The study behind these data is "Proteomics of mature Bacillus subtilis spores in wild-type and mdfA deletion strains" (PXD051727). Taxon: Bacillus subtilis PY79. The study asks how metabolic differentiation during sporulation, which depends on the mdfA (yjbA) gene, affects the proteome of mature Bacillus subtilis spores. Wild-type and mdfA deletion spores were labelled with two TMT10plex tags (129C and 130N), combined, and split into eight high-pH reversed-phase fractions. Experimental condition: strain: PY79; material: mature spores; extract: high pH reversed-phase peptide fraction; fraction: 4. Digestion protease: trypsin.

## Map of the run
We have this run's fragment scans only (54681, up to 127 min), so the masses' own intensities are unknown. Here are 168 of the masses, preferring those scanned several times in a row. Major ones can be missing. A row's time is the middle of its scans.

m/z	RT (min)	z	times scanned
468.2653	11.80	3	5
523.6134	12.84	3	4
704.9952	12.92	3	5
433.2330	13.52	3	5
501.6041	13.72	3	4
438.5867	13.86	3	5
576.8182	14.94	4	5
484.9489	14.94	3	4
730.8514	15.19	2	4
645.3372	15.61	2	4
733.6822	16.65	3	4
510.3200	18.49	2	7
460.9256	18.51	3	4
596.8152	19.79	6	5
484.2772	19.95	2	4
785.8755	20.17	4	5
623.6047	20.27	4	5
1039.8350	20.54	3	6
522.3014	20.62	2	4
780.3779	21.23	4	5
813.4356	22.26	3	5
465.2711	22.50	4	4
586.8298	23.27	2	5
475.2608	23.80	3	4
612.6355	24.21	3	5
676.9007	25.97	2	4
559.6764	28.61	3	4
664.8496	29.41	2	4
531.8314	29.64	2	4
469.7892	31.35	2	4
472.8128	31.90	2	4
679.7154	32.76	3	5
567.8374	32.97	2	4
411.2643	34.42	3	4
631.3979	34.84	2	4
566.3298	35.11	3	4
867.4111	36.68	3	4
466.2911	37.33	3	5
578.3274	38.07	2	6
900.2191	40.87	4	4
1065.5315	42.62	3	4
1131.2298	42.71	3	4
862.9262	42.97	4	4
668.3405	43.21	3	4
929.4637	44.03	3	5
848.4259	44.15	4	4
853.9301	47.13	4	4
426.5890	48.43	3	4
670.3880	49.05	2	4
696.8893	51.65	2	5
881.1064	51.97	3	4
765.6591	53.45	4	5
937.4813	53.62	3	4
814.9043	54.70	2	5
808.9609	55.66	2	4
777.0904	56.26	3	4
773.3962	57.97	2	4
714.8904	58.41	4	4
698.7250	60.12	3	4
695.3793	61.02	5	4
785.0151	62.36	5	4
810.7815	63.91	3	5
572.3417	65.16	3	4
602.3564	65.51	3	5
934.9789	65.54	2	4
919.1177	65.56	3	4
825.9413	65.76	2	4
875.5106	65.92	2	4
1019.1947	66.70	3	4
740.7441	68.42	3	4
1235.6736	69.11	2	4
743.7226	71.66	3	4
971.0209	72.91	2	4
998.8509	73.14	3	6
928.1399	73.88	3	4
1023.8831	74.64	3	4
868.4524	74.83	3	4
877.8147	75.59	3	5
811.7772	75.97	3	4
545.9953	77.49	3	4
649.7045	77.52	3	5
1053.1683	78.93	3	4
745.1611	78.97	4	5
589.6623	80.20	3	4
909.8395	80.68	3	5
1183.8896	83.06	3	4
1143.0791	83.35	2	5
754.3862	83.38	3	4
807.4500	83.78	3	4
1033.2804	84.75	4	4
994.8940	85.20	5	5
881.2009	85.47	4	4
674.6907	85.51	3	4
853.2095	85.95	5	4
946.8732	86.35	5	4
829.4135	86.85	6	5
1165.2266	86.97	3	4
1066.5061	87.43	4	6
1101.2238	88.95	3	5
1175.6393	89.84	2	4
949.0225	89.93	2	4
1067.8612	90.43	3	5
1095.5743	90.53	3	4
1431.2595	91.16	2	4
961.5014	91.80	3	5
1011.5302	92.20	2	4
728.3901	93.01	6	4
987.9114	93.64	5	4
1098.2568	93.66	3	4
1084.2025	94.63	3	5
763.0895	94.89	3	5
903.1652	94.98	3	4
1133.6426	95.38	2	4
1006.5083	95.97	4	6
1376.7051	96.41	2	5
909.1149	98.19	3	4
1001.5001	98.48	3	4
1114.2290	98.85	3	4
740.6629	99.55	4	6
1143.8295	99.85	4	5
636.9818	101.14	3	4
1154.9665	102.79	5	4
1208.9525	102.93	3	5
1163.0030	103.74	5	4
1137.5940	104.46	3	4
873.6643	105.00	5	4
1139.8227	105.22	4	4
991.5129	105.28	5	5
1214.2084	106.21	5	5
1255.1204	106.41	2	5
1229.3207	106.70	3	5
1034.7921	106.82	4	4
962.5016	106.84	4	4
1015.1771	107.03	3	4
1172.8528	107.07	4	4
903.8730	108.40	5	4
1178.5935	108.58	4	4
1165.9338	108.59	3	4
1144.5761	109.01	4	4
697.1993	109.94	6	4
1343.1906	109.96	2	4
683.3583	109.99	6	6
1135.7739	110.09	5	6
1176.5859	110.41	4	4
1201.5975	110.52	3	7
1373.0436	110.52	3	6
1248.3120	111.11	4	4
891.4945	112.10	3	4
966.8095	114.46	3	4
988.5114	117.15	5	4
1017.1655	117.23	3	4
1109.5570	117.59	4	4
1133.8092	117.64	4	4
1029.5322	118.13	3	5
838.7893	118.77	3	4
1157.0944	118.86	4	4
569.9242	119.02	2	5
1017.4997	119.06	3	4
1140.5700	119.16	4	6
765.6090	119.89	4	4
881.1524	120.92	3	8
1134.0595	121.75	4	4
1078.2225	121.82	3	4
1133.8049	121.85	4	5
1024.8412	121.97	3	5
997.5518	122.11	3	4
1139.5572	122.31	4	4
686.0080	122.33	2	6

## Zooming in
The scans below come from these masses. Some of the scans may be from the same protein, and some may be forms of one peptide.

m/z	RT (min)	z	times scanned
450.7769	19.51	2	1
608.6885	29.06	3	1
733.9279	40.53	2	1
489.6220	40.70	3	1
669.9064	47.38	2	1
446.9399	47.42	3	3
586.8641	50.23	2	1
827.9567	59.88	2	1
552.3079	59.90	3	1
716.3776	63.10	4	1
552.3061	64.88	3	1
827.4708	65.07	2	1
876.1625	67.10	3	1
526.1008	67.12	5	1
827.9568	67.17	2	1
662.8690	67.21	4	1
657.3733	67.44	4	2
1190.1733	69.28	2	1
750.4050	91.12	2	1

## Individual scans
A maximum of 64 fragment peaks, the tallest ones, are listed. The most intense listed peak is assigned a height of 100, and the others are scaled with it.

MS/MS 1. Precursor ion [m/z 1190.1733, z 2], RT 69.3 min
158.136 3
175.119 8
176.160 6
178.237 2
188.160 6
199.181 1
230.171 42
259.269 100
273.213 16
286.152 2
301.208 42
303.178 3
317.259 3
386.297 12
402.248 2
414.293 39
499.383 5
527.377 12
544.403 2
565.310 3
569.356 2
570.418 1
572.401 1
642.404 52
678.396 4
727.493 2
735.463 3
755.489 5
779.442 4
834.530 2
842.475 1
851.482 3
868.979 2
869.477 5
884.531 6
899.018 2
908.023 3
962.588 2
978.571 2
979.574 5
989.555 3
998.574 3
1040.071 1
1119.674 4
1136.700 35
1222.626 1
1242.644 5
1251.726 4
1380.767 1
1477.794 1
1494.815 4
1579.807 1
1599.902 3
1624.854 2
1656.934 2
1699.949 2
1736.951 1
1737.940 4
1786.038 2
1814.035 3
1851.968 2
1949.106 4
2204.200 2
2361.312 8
Assignments: [(642.404, "b4"), (301.208, "b1"), (230.171, "intact tag"), (414.293, "b2"), (1136.700, "y7"), (273.213, "a1"), (527.377, "b3"), (386.297, "a2"), (175.119, "y1"), (884.531, "b6"), (1242.644, "b9"), (755.489, "b5"), (499.383, "a3"), (869.477, "y12++ M+1"), (779.442, "y6"), (1119.674, "y7-NH3"), (1494.815, "y10"), (1251.726, "y8"), (678.396, "y5"), (1737.940, "y12 M+1"), (565.310, "y4"), (1814.035, "b12"), (1599.902, "b10"), (998.574, "b7"), (303.178, "y2"), (735.463, "int. K[TMT6plex]TLY"), (402.248, "y3"), (1786.038, "a12"), (727.493, "a5"), (286.152, "y2-NH3"), (1851.968, "y13"), (868.979, "y12++"), (1380.767, "y9"), (1477.794, "y10-NH3"), (1736.951, "y12"), (572.401, "int. K[TMT6plex]TL")]
Potential peptides:
1. [TMT6plex]-ALIDIENEDK[TMT6plex]TLYVQR picked at isotope +1 - 99%
Protein: Iron-sulfur cluster assembly protein SufD (sufD, O32165)

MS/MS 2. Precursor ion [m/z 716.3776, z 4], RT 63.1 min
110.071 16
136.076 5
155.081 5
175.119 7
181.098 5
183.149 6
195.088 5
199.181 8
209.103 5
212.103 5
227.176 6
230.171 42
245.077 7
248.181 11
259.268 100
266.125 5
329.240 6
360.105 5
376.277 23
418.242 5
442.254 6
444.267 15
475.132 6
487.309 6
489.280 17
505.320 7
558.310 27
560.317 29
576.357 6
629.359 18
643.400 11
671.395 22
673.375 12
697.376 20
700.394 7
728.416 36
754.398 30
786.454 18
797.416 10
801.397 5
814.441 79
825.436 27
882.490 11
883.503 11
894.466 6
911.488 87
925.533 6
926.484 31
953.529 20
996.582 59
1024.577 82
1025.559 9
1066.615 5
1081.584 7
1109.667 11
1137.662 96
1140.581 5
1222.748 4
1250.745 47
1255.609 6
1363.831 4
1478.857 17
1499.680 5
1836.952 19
Assignments: [(1137.662, "b9"), (911.488, "b7"), (1024.577, "b8"), (814.441, "b6"), (996.582, "a8"), (1250.745, "b10"), (230.171, "intact tag"), (926.484, "y10"), (754.398, "y8"), (560.317, "y6"), (825.436, "y9"), (697.376, "y7"), (629.359, "b4"), (1478.857, "b12"), (489.280, "y5"), (110.071, "imm(H)"), (1109.667, "a9"), (883.503, "a7"), (797.416, "b6-NH3"), (1025.559, "y11"), (199.181, "int. IL-CO"), (175.119, "y1"), (700.394, "b5"), (245.077, "int. DE"), (1255.609, "y13"), (894.466, "b7-NH3"), (227.176, "int. IL"), (475.132, "int. DEDD"), (1140.581, "y12"), (418.242, "y4"), (195.088, "int. GH"), (209.103, "int. HA"), (1499.680, "y15"), (212.103, "int. NP"), (360.105, "int. DED"), (266.125, "int. AGH"), (1222.748, "a10"), (1363.831, "b11")]
Potential peptides:
1. [TMT6plex]-ARGDANPILLIDEDDVTAGHAASVGR - 99%
Protein: Iron-sulfur cluster assembly protein SufD (sufD, O32165)

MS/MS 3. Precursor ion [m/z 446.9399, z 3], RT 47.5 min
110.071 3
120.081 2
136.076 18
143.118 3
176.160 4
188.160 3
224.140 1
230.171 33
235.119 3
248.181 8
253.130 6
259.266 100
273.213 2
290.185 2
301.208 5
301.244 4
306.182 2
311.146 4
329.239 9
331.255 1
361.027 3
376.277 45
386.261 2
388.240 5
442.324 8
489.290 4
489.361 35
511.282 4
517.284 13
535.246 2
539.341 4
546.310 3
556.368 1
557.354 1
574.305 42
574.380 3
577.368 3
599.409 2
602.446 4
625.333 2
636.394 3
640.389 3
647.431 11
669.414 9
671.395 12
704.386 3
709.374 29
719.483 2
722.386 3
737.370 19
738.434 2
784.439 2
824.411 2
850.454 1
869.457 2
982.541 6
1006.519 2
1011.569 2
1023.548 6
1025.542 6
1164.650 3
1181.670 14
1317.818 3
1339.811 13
Assignments: [(376.277, "y1"), (574.305, "b4"), (489.361, "y2"), (230.171, "intact tag"), (709.374, "a5"), (737.370, "b5"), (136.076, "imm(Y)"), (517.284, "b3"), (388.240, "b2"), (301.208, "b1"), (602.446, "y3"), (489.290, "a3"), (546.310, "a4"), (273.213, "a1"), (850.454, "b6")]
Potential peptides:
1. [TMT6plex]-ASEGYILK[TMT6plex] - 99%
Protein: Iron-sulfur cluster assembly protein SufD (sufD, O32165)

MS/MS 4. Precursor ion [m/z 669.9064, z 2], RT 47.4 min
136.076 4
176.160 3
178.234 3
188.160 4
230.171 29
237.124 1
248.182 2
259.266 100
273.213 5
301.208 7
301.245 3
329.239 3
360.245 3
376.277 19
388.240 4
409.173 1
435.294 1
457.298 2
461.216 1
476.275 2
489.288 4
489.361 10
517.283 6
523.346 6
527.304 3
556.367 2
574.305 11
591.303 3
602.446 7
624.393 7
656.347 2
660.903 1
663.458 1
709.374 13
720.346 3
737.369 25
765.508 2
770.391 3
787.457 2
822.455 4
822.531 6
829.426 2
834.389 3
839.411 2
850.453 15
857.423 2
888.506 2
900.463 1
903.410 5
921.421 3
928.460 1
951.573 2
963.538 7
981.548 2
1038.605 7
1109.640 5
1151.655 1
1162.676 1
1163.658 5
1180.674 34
Same neutral mass as scan 3, at another charge and at about the same time. The peaks in common include that scan's b2, b3, b4, b5, b6, y1, y2 and y3.
Assignments: [(230.171, "intact tag"), (737.369, "b5"), (376.277, "y1"), (850.453, "b6"), (709.374, "a5"), (574.305, "b4"), (489.361, "y2"), (963.538, "b7"), (602.446, "y3"), (1038.605, "y7"), (301.208, "b1"), (517.283, "b3"), (822.531, "y5"), (273.213, "a1"), (388.240, "b2"), (136.076, "imm(Y)"), (489.288, "a3"), (822.455, "a6"), (360.245, "a2"), (951.573, "y6"), (765.508, "y4"), (660.903, "parent-H2O++")]
Potential peptides:
1. [TMT6plex]-ASEGYILK[TMT6plex] - 99%
Protein: Iron-sulfur cluster assembly protein SufD (sufD, O32165)
Probably co-isolated: [TMT6plex]-VM[Oxidation]DENSAQTYTFK[TMT6plex], 3+, precursor 670.01. Ions: b2 476.275, y2 523.346, b3 591.303, y3 624.393, b4 720.346, y4 787.457, b5 834.389, y5 888.506, b6 921.421

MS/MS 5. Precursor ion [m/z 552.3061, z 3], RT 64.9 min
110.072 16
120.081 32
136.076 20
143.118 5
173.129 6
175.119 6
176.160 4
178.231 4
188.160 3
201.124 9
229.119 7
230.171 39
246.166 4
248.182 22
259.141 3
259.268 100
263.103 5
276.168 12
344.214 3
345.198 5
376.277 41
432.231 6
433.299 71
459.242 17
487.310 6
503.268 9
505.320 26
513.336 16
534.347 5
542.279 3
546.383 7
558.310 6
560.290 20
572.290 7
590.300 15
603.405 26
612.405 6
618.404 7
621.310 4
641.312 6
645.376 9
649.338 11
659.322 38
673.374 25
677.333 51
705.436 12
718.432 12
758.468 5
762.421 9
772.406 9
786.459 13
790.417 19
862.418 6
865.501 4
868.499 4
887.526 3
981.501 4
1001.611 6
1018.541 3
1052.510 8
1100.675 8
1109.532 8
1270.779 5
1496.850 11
Assignments: [(433.299, "y2"), (677.333, "b5"), (376.277, "y1"), (230.171, "intact tag"), (659.322, "b5-H2O"), (120.081, "imm(F)"), (603.405, "y4"), (790.417, "b6"), (590.300, "b4"), (718.432, "y5"), (649.338, "a5"), (503.268, "b3"), (762.421, "a6"), (201.124, "int. SI"), (772.406, "b6-H2O"), (1109.532, "b9"), (1052.510, "b8"), (572.290, "b4-H2O"), (546.383, "y3"), (173.129, "int. SI-CO"), (432.231, "b2"), (263.103, "int. FN[Deamidated]"), (345.198, "b1"), (865.501, "y6")]
Potential peptides:
1. [TMT6plex]-DSASSIFN[Deamidated]GIGK[TMT6plex] - 99%
Protein: Iron-sulfur cluster assembly protein SufD (sufD, O32165)

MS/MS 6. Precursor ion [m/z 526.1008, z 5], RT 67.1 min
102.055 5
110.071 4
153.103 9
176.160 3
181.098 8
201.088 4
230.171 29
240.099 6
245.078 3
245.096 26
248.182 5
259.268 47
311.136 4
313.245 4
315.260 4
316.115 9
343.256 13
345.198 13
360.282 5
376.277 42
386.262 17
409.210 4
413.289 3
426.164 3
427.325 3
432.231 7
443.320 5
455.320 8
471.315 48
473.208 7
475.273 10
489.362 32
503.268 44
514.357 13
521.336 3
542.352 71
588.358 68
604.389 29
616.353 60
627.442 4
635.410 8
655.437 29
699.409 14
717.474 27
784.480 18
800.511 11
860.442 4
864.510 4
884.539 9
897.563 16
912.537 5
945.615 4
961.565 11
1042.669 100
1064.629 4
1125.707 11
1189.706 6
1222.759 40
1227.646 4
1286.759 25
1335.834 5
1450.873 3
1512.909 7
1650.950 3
Assignments: [(1042.669, "y5"), (542.352, "b3"), (588.358, "y3"), (471.315, "b2"), (376.277, "y1"), (1222.759, "y7-CH4SO"), (655.437, "b4"), (230.171, "intact tag"), (245.096, "int. PM[Oxidation]"), (1286.759, "y7"), (784.480, "b5"), (699.409, "int. PM[Oxidation]PK[TMT6plex]"), (514.357, "a3"), (343.256, "b1"), (1125.707, "y6-CH4SO"), (316.115, "int. AED"), (884.539, "a6"), (455.320, "int. PK[TMT6plex]"), (473.208, "int. DLPM[Oxidation]"), (1189.706, "y6"), (443.320, "a2"), (102.055, "imm(E)"), (912.537, "b6"), (315.260, "a1"), (1227.646, "b9"), (627.442, "a4"), (945.615, "y4"), (201.088, "int. AE"), (1650.950, "y11-CH4SO"), (245.078, "int. ED"), (1450.873, "y9-CH4SO"), (427.325, "int. PK[TMT6plex]-CO")]
Potential peptides:
1. [TMT6plex]-LQALEQAEDLPM[Oxidation]PK[TMT6plex]PDK[TMT6plex] - 99%
Protein: Iron-sulfur cluster assembly protein SufD (sufD, O32165)

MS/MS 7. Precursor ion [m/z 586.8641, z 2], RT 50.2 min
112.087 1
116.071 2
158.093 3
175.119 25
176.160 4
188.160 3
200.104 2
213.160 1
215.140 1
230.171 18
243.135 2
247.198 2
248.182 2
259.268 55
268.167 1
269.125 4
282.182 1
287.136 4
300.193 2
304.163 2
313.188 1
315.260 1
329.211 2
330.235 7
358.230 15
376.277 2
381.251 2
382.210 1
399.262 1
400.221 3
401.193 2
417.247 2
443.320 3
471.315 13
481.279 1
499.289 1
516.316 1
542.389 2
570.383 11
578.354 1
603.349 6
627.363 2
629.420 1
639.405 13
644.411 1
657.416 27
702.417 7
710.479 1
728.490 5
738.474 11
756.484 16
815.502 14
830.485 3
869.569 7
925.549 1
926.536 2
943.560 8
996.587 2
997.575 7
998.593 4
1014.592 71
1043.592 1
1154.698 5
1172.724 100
Assignments: [(1172.724, "parent"), (657.416, "b4"), (175.119, "y1"), (230.171, "intact tag"), (756.484, "b5"), (358.230, "b1"), (815.502, "y7"), (471.315, "b2"), (639.405, "b4-H2O"), (738.474, "b5-H2O"), (570.383, "b3"), (702.417, "y6"), (869.569, "b6"), (330.235, "a1"), (603.349, "y5"), (728.490, "a5"), (287.136, "y2-NH3"), (400.221, "y3-NH3"), (158.093, "y1-NH3"), (443.320, "a2"), (542.389, "a3"), (304.163, "y2"), (300.193, "int. LVS"), (417.247, "y3"), (516.316, "y4"), (112.087, "imm(R-NH3)"), (499.289, "y4-NH3"), (399.262, "int. LVSV"), (629.420, "a4"), (578.354, "parent-NH3++"), (282.182, "int. LVS-H2O")]
Potential peptides:
1. [TMT6plex]-QLVSVIER - 99%
Protein: Iron-sulfur cluster assembly protein SufD (sufD, O32165)

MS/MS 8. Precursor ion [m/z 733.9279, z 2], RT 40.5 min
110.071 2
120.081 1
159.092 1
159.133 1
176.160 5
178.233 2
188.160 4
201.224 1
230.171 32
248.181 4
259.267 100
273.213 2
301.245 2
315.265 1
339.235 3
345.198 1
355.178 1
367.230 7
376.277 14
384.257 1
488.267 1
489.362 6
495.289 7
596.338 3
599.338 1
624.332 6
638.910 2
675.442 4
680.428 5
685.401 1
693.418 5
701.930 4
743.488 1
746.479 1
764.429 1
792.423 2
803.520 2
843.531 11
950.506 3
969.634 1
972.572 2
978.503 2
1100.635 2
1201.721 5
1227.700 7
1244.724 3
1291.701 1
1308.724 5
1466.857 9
Assignments: [(230.171, "intact tag"), (376.277, "y1"), (843.531, "y5"), (1466.857, "parent"), (367.230, "b1"), (495.289, "b2"), (489.362, "y2"), (624.332, "b3"), (675.442, "y3"), (339.235, "a1"), (596.338, "a3"), (950.506, "a6"), (978.503, "b6"), (1100.635, "y7"), (972.572, "y6"), (110.071, "imm(H)"), (792.423, "b5"), (355.178, "int. PAW"), (746.479, "y4"), (764.429, "a5"), (159.092, "imm(W)")]
Potential peptides:
1. [TMT6plex]-HQEPAWLK[TMT6plex] - 99%
Protein: Iron-sulfur cluster assembly protein SufD (sufD, O32165)

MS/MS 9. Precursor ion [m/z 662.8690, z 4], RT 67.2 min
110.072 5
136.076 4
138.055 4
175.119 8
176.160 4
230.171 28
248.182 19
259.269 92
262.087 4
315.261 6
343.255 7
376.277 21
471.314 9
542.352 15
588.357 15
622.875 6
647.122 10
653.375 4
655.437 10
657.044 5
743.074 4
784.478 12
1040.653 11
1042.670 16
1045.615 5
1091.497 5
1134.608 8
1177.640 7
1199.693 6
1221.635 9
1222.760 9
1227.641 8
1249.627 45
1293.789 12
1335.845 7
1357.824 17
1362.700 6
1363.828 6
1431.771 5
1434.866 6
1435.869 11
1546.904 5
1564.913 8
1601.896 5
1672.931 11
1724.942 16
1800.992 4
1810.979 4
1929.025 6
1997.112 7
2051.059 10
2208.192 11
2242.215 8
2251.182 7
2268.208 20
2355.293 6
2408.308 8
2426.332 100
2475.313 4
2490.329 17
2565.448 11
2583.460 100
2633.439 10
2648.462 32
Compared with scan 6, this peptide measures about 21.98 Da heavier. Recurring here: scan 6's b1, b2, b3, b4, b5, y1, y3 and y5. Shifted by that mass: scan 6's b9 to 1249.627.
Assignments: [(1249.627, "b9"), (2648.462, "parent"), (230.171, "intact tag"), (376.277, "y1"), (1042.670, "y5"), (588.357, "y3"), (542.352, "b3"), (784.478, "b5"), (1672.931, "y11-CH4SO"), (655.437, "b4"), (471.314, "b2"), (1222.760, "y7-CH4SO"), (1221.635, "a9"), (1134.608, "b8"), (2242.215, "y16-CH4SO"), (1997.112, "b14-CH4SO"), (343.255, "b1"), (1335.845, "y8-CH4SO"), (315.261, "a1"), (1362.700, "b10"), (1601.896, "y10-CH4SO"), (1800.992, "y12-CH4SO")]
Potential peptides:
1. [TMT6plex]-LQALEQAEDLPM[Oxidation]PK[TMT6plex]PDK[TMT6plex] with a sodium ion in place of a proton (+21.982 Da) (unlocalised) - 90%
Protein: Iron-sulfur cluster assembly protein SufD (sufD, O32165)

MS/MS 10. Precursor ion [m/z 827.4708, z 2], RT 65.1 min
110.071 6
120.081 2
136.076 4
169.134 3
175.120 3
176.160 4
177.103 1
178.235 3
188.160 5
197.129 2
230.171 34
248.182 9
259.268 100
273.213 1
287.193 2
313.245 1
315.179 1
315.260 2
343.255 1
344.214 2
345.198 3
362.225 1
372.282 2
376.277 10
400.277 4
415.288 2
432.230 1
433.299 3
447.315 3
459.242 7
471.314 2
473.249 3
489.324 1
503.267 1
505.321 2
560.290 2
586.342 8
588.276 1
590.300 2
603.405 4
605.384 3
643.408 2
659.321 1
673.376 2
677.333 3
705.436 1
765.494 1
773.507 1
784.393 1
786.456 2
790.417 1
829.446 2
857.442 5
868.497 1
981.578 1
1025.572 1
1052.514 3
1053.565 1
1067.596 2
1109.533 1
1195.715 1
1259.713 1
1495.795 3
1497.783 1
Compared with scan 5, this peptide measures about 0.97 Da lighter. The peaks in common include scan 5's b2, b3, b4, b5, b6, y1, y2 and y4.
Assignments: [(230.171, "intact tag"), (376.277, "y1"), (603.405, "y4"), (345.198, "b1"), (677.333, "b5"), (433.299, "y2"), (120.081, "imm(F)"), (415.288, "y2-H2O"), (590.300, "b4"), (659.321, "b5-H2O"), (432.230, "b2"), (503.267, "b3"), (790.417, "b6")]
Potential peptides:
1. [TMT6plex]-DSASSIFNGIGK[TMT6plex] - 90%
Protein: Iron-sulfur cluster assembly protein SufD (sufD, O32165)

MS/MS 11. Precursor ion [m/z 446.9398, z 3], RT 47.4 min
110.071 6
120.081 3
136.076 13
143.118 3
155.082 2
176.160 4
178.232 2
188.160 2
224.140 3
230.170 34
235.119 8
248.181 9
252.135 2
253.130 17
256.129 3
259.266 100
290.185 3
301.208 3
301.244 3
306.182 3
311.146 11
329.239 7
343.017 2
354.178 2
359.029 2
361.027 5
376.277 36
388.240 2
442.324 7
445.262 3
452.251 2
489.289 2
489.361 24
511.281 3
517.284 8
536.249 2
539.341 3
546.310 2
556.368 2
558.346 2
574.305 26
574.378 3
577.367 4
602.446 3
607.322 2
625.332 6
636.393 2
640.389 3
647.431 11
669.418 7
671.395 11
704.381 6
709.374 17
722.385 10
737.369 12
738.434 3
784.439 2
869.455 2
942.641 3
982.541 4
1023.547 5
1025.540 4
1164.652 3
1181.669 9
The same precursor as scan 3 and at about the same time. Shared peaks include scan 3's b1, b2, b3, b4, b5, y1, y2 and y3.
Assignments: [(376.277, "y1"), (230.170, "intact tag"), (574.305, "b4"), (489.361, "y2"), (709.374, "a5"), (136.076, "imm(Y)"), (737.369, "b5"), (517.284, "b3"), (301.208, "b1"), (602.446, "y3"), (489.289, "a3"), (546.310, "a4"), (388.240, "b2")]
Potential peptides:
1. [TMT6plex]-ASEGYILK[TMT6plex] - 99%
Protein: Iron-sulfur cluster assembly protein SufD (sufD, O32165)

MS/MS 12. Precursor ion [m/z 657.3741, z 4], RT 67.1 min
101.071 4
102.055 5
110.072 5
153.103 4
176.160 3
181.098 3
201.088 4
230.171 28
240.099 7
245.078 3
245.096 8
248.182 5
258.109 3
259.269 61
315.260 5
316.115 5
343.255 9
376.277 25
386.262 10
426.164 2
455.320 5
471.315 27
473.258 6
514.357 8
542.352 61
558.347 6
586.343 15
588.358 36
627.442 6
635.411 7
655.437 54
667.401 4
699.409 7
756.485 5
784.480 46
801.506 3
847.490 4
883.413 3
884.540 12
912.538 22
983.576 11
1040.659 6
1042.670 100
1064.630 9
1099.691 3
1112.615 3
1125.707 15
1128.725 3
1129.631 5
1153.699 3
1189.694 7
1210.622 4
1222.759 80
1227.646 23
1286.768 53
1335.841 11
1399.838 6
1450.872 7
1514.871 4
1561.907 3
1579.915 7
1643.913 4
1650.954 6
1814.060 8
Same neutral mass as scan 6, in a different charge state and at about the same time. Recurring here: that scan's b4, b5, b6, b9, y1, y3, y5 and y7.
Assignments: [(1042.670, "y5"), (1222.759, "y7-CH4SO"), (542.352, "b3"), (655.437, "b4"), (1286.768, "y7"), (784.480, "b5"), (588.358, "y3"), (230.171, "intact tag"), (471.315, "b2"), (376.277, "y1"), (1227.646, "b9"), (912.538, "b6"), (1125.707, "y6-CH4SO"), (884.540, "a6"), (1335.841, "y8-CH4SO"), (983.576, "b7"), (343.255, "b1"), (245.096, "int. PM[Oxidation]"), (514.357, "a3"), (699.409, "int. PM[Oxidation]PK[TMT6plex]"), (240.099, "int. EQ-H2O"), (1579.915, "y10-CH4SO"), (1450.872, "y9-CH4SO"), (1399.838, "y8"), (627.442, "a4"), (1650.954, "y11-CH4SO"), (455.320, "int. PK[TMT6plex]"), (316.115, "int. AED"), (315.260, "a1"), (756.485, "a5"), (102.055, "imm(E)"), (1514.871, "y9"), (201.088, "int. AE"), (101.071, "imm(Q)"), (1643.913, "y10"), (667.401, "int. PK[TMT6plex]PD"), (1210.622, "b9-NH3"), (258.109, "int. EQ"), (245.078, "int. ED"), (1112.615, "b8")]
Potential peptides:
1. [TMT6plex]-LQALEQAEDLPM[Oxidation]PK[TMT6plex]PDK[TMT6plex] - 99%
Protein: Iron-sulfur cluster assembly protein SufD (sufD, O32165)

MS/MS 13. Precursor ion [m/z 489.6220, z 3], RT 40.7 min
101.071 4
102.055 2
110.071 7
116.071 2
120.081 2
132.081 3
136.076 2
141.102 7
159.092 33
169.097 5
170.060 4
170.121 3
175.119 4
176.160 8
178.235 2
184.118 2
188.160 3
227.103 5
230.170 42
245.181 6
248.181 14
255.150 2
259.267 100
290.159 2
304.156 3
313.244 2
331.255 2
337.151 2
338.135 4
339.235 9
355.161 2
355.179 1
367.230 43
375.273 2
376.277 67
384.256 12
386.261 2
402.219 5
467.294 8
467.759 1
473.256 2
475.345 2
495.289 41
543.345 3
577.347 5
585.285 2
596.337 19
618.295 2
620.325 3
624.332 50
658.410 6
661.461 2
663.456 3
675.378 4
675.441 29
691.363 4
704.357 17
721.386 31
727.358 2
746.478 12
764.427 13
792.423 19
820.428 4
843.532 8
The same neutral mass as scan 8, in a different charge state and at about the same time. Recurring here: scan 8's b1, b2, b3, b5, y1, y3, y4 and y5.
Assignments: [(376.277, "y1"), (624.332, "b3"), (367.230, "b1"), (230.170, "intact tag"), (495.289, "b2"), (159.092, "imm(W)"), (721.386, "b4"), (675.441, "y3"), (792.423, "b5"), (596.337, "a3"), (704.357, "b4-NH3"), (764.427, "a5"), (746.478, "y4"), (339.235, "a1"), (467.294, "a2"), (843.532, "y5"), (110.071, "imm(H)"), (141.102, "int. PA-CO"), (245.181, "y2++"), (658.410, "y3-NH3"), (169.097, "int. PA"), (227.103, "int. EP"), (101.071, "imm(Q)"), (304.156, "b3-NH3++"), (184.118, "b1++"), (102.055, "imm(E)"), (337.151, "int. QEP-H2O"), (355.161, "int. QEP"), (355.179, "int. PAW")]
Potential peptides:
1. [TMT6plex]-HQEPAWLK[TMT6plex] - 99%
Protein: Iron-sulfur cluster assembly protein SufD (sufD, O32165)

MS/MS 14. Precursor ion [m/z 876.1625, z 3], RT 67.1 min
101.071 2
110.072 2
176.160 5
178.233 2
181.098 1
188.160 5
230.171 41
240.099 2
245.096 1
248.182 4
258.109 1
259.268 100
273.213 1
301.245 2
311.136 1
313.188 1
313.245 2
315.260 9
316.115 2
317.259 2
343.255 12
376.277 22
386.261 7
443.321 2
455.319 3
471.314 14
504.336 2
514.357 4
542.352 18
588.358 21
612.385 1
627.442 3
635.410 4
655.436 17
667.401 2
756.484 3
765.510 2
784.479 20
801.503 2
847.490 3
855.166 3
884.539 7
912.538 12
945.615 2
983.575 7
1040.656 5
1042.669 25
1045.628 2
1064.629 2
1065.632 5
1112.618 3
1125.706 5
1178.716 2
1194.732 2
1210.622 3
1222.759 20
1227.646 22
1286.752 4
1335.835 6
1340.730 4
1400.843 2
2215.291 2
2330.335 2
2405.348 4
The same neutral mass as scan 12, in a different charge state and at about the same time. Shared peaks include that scan's b6, b7, b8, b9, y1, y3, y5 and y7.
Assignments: [(230.171, "intact tag"), (1042.669, "y5"), (1227.646, "b9"), (376.277, "y1"), (588.358, "y3"), (1222.759, "y7-CH4SO"), (784.479, "b5"), (542.352, "b3"), (655.436, "b4"), (471.314, "b2"), (343.255, "b1"), (912.538, "b6"), (315.260, "a1"), (884.539, "a6"), (983.575, "b7"), (1125.706, "y6-CH4SO"), (1340.730, "b10"), (514.357, "a3"), (1286.752, "y7"), (1112.618, "b8"), (455.319, "int. PK[TMT6plex]"), (627.442, "a4"), (756.484, "a5"), (1210.622, "b9-NH3"), (667.401, "int. PK[TMT6plex]PD"), (443.321, "a2"), (945.615, "y4"), (240.099, "int. EQ-H2O"), (101.071, "imm(Q)"), (316.115, "int. AED"), (245.096, "int. PM[Oxidation]"), (313.188, "int. QAL"), (258.109, "int. EQ")]
Potential peptides:
1. [TMT6plex]-LQALEQAEDLPM[Oxidation]PK[TMT6plex]PDK[TMT6plex] - 99%
Protein: Iron-sulfur cluster assembly protein SufD (sufD, O32165)

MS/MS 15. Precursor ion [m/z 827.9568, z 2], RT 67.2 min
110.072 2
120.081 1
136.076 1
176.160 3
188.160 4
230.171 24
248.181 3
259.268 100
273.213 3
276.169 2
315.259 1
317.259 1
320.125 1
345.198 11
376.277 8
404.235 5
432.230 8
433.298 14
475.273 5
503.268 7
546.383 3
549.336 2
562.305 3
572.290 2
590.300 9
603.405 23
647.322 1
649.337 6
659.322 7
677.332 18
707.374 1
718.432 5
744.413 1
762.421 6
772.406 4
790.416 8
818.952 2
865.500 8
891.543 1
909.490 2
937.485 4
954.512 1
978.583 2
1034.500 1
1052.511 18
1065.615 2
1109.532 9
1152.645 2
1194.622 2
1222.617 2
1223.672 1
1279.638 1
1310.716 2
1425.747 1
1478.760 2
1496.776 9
The same neutral mass as scan 5, in a different charge state, but 2 min later. Shared peaks include scan 5's b8, b9, y1, y2, y3, y4, y5 and y6.
Assignments: [(230.171, "intact tag"), (603.405, "y4"), (1052.511, "b8"), (677.332, "b5"), (433.298, "y2"), (345.198, "b1"), (590.300, "b4"), (1109.532, "b9"), (432.230, "b2"), (865.500, "y6"), (376.277, "y1"), (790.416, "b6"), (503.268, "b3"), (659.322, "b5-H2O"), (649.337, "a5"), (762.421, "a6"), (718.432, "y5"), (404.235, "a2"), (475.273, "a3"), (772.406, "b6-H2O"), (937.485, "b7"), (562.305, "a4"), (546.383, "y3"), (978.583, "y7"), (1194.622, "a10"), (1152.645, "y9"), (1310.716, "y11"), (1065.615, "y8"), (1222.617, "b10"), (572.290, "b4-H2O"), (818.952, "parent-H2O++"), (909.490, "a7"), (1034.500, "b8-H2O"), (1279.638, "b11"), (120.081, "imm(F)"), (320.125, "int. FN[Deamidated]G")]
Potential peptides:
1. [TMT6plex]-DSASSIFN[Deamidated]GIGK[TMT6plex] - 99%
Protein: Iron-sulfur cluster assembly protein SufD (sufD, O32165)

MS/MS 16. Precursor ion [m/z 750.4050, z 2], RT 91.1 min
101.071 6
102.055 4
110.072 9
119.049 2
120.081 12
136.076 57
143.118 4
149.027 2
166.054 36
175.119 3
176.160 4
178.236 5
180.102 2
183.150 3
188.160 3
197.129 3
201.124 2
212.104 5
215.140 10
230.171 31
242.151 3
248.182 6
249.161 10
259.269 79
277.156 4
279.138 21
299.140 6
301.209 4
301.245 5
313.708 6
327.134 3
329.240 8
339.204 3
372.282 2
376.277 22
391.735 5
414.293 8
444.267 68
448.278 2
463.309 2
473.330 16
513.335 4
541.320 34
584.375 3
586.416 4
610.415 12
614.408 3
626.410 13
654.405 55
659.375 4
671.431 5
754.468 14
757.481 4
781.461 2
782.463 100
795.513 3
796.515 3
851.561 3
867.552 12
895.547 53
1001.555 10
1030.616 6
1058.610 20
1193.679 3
Assignments: [(782.463, "b5"), (444.267, "b2"), (136.076, "imm(Y)"), (654.405, "b4"), (895.547, "b6"), (166.054, "y1"), (541.320, "b3"), (230.171, "intact tag"), (279.138, "y2"), (1058.610, "b7"), (754.468, "a5"), (626.410, "a4"), (867.552, "a6"), (215.140, "y2-CH4SO"), (249.161, "int. LY-CO"), (329.240, "b1"), (101.071, "imm(Q)"), (1030.616, "a7"), (299.140, "int. YY-CO"), (301.245, "a1"), (277.156, "int. LY"), (102.055, "y1-CH4SO"), (327.134, "int. YY"), (242.151, "int. IQ"), (339.204, "int. PIQ")]
Potential peptides:
1. [TMT6plex]-VDPIQLYYLM[Oxidation] - 99%
Protein: Iron-sulfur cluster assembly protein SufD (sufD, O32165)

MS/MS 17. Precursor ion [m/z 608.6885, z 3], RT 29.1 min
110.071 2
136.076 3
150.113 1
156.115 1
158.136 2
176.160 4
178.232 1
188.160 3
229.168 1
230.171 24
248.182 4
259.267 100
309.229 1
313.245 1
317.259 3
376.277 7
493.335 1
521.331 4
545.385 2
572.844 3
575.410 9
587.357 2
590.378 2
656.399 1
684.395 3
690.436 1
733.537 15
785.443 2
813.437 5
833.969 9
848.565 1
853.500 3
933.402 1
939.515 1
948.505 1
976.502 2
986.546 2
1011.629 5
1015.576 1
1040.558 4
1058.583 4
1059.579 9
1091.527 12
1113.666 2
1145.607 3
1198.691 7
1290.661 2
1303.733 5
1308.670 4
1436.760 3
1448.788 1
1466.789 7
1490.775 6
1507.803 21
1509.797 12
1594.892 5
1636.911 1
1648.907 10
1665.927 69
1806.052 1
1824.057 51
Assignments: no assignments
Potential peptides: no reliable match

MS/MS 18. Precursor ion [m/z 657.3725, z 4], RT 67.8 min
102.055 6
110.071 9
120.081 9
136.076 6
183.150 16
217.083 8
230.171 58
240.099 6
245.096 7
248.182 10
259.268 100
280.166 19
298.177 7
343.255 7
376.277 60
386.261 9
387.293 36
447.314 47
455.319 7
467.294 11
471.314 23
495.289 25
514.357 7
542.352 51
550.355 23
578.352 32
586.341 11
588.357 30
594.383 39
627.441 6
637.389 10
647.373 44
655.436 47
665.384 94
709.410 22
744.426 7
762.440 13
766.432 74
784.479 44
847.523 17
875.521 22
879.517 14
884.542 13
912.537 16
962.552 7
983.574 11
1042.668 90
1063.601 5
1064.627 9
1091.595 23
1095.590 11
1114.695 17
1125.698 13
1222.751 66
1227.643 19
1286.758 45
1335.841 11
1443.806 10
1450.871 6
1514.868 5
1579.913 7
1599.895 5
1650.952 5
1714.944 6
The same neutral mass as scan 14, at another charge. Recurring here: scan 14's b5, b6, b7, b9, y1, y3, y5 and y7.
Assignments: [(1042.668, "y5"), (1222.751, "y7-CH4SO"), (376.277, "y1"), (230.171, "intact tag"), (542.352, "b3"), (655.436, "b4"), (1286.758, "y7"), (784.479, "b5"), (588.357, "y3"), (471.314, "b2"), (1227.643, "b9"), (912.537, "b6"), (884.542, "a6"), (1095.590, "b8-NH3"), (983.574, "b7"), (1335.841, "y8-CH4SO"), (514.357, "a3"), (1579.913, "y10-CH4SO"), (343.255, "b1"), (1450.871, "y9-CH4SO"), (102.055, "imm(E)"), (627.441, "a4"), (1714.944, "y11"), (1514.868, "y9"), (1650.952, "y11-CH4SO")]
Potential peptides:
1. [TMT6plex]-LQALEQAEDLPM[Oxidation]PK[TMT6plex]PDK[TMT6plex] - 99%
Protein: Iron-sulfur cluster assembly protein SufD (sufD, O32165)

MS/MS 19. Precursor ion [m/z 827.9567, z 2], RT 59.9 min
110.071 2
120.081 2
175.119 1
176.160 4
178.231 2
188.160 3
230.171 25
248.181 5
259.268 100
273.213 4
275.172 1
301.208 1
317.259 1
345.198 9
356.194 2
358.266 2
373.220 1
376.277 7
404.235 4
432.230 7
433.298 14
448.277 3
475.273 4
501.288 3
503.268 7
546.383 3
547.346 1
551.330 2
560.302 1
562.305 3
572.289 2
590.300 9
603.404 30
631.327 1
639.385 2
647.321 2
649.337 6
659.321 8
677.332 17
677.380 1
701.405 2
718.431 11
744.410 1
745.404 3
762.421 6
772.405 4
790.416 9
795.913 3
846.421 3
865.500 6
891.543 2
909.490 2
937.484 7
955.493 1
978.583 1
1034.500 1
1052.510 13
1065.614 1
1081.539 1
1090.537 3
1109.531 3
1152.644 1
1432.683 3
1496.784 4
The same precursor as scan 15, but 7 min earlier. Recurring here: scan 15's y2, y3, y4, y5, y6, y7, y8 and y9.
Assignments: [(603.404, "y4"), (230.171, "intact tag"), (677.332, "b5"), (433.298, "y2"), (1052.510, "b8"), (718.431, "y5"), (790.416, "b6"), (590.300, "b4"), (345.198, "b1"), (659.321, "b5-H2O"), (503.268, "b3"), (432.230, "b2"), (937.484, "b7"), (376.277, "y1"), (649.337, "a5"), (865.500, "y6"), (762.421, "a6"), (475.273, "a3"), (404.235, "a2"), (772.405, "b6-H2O"), (562.305, "a4"), (1109.531, "b9"), (546.383, "y3"), (909.490, "a7"), (572.289, "b4-H2O"), (701.405, "y5-NH3"), (120.081, "imm(F)"), (358.266, "y1-H2O"), (1152.644, "y9"), (1065.614, "y8"), (978.583, "y7"), (1034.500, "b8-H2O"), (1081.539, "a9")]
Potential peptides:
1. [TMT6plex]-DSASSIFN[Deamidated]GIGK[TMT6plex] - 99%
Protein: Iron-sulfur cluster assembly protein SufD (sufD, O32165)

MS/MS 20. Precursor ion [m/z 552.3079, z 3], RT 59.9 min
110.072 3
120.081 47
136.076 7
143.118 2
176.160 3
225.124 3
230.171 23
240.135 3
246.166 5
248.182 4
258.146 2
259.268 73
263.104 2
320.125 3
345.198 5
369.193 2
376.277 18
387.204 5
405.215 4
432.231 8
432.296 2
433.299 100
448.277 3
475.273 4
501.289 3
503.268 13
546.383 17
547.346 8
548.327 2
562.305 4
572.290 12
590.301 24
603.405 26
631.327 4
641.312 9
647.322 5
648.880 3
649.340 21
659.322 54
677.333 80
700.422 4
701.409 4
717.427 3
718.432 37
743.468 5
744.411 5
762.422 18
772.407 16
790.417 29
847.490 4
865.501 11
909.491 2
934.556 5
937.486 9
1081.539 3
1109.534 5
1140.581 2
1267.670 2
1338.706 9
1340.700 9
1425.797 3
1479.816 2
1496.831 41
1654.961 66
The same neutral mass as scan 15, at another charge, but 7 min earlier. Shared peaks include that scan's b7, b9, y1, y2, y3, y4, y5 and y6.
Assignments: [(433.299, "y2"), (677.333, "b5"), (659.322, "b5-H2O"), (120.081, "imm(F)"), (718.432, "y5"), (790.417, "b6"), (603.405, "y4"), (590.301, "b4"), (230.171, "intact tag"), (649.340, "a5"), (762.422, "a6"), (376.277, "y1"), (546.383, "y3"), (772.407, "b6-H2O"), (503.268, "b3"), (572.290, "b4-H2O"), (865.501, "y6"), (937.486, "b7"), (432.231, "b2"), (345.198, "b1"), (1109.534, "b9"), (562.305, "a4"), (475.273, "a3"), (701.409, "y5-NH3"), (320.125, "int. FN[Deamidated]G"), (1081.539, "a9"), (263.104, "int. FN[Deamidated]"), (909.491, "a7")]
Potential peptides:
1. [TMT6plex]-DSASSIFN[Deamidated]GIGK[TMT6plex] - 99%
Protein: Iron-sulfur cluster assembly protein SufD (sufD, O32165)

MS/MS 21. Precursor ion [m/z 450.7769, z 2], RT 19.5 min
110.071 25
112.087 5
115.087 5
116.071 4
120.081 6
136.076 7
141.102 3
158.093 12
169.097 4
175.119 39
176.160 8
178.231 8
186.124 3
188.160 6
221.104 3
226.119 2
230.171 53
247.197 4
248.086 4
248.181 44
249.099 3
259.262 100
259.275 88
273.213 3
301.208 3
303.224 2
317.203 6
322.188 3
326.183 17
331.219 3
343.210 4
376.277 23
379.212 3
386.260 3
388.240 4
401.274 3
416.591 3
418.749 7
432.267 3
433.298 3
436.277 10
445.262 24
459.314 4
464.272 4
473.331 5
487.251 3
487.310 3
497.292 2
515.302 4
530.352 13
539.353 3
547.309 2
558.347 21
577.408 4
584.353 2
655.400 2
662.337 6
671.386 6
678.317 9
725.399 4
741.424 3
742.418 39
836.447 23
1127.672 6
Assignments: [(230.171, "intact tag"), (175.119, "y1"), (445.262, "b3"), (558.347, "b4"), (326.183, "y3-NH3"), (530.352, "a4"), (158.093, "y1-NH3"), (317.203, "b1"), (112.087, "imm(R-NH3)"), (343.210, "y3"), (388.240, "b2"), (655.400, "b5"), (584.353, "y6")]
Potential peptides:
1. [TMT6plex]-SAGIPAR - 99%
Protein: Uncharacterized protein YebA (yebA, P94476)

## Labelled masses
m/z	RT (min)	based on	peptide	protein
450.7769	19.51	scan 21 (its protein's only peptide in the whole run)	[TMT6plex]-SAGIPAR	yebA (rests on one peptide)
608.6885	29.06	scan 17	unassigned	-
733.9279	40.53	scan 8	[TMT6plex]-HQEPAWLK[TMT6plex]	sufD
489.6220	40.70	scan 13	[TMT6plex]-HQEPAWLK[TMT6plex]	sufD
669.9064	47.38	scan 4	[TMT6plex]-ASEGYILK[TMT6plex]	sufD
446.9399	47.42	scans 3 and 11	[TMT6plex]-ASEGYILK[TMT6plex]	sufD
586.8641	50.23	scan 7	[TMT6plex]-QLVSVIER	sufD
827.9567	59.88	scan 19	[TMT6plex]-DSASSIFN[Deamidated]GIGK[TMT6plex]	sufD
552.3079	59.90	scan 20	[TMT6plex]-DSASSIFN[Deamidated]GIGK[TMT6plex]	sufD
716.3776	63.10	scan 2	[TMT6plex]-ARGDANPILLIDEDDVTAGHAASVGR	sufD
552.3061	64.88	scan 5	[TMT6plex]-DSASSIFN[Deamidated]GIGK[TMT6plex]	sufD
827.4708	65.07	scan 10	[TMT6plex]-DSASSIFNGIGK[TMT6plex]	sufD
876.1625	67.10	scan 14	[TMT6plex]-LQALEQAEDLPM[Oxidation]PK[TMT6plex]PDK[TMT6plex]	sufD
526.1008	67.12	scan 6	[TMT6plex]-LQALEQAEDLPM[Oxidation]PK[TMT6plex]PDK[TMT6plex]	sufD
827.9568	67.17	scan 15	[TMT6plex]-DSASSIFN[Deamidated]GIGK[TMT6plex]	sufD
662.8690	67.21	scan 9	[TMT6plex]-LQALEQAEDLPM[Oxidation]PK[TMT6plex]PDK[TMT6plex] with a sodium ion in place of a proton (+21.982 Da) (unlocalised)	sufD
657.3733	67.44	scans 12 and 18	[TMT6plex]-LQALEQAEDLPM[Oxidation]PK[TMT6plex]PDK[TMT6plex]	sufD
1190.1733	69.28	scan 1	[TMT6plex]-ALIDIENEDK[TMT6plex]TLYVQR picked at isotope +1	sufD
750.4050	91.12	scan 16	[TMT6plex]-VDPIQLYYLM[Oxidation]	sufD

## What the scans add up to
- Scans 1, 2, 3, 4, 5, 6, 7, 8, 9, 10, 11, 12, 13, 14, 15, 16, 18, 19 and 20: 8 peptides of Iron-sulfur cluster assembly protein SufD (sufD, O32165). These scans cover residues 21-28, 32-48, 81-96, 312-319, 325-336, 359-394 and 427-434 of its 437 residues.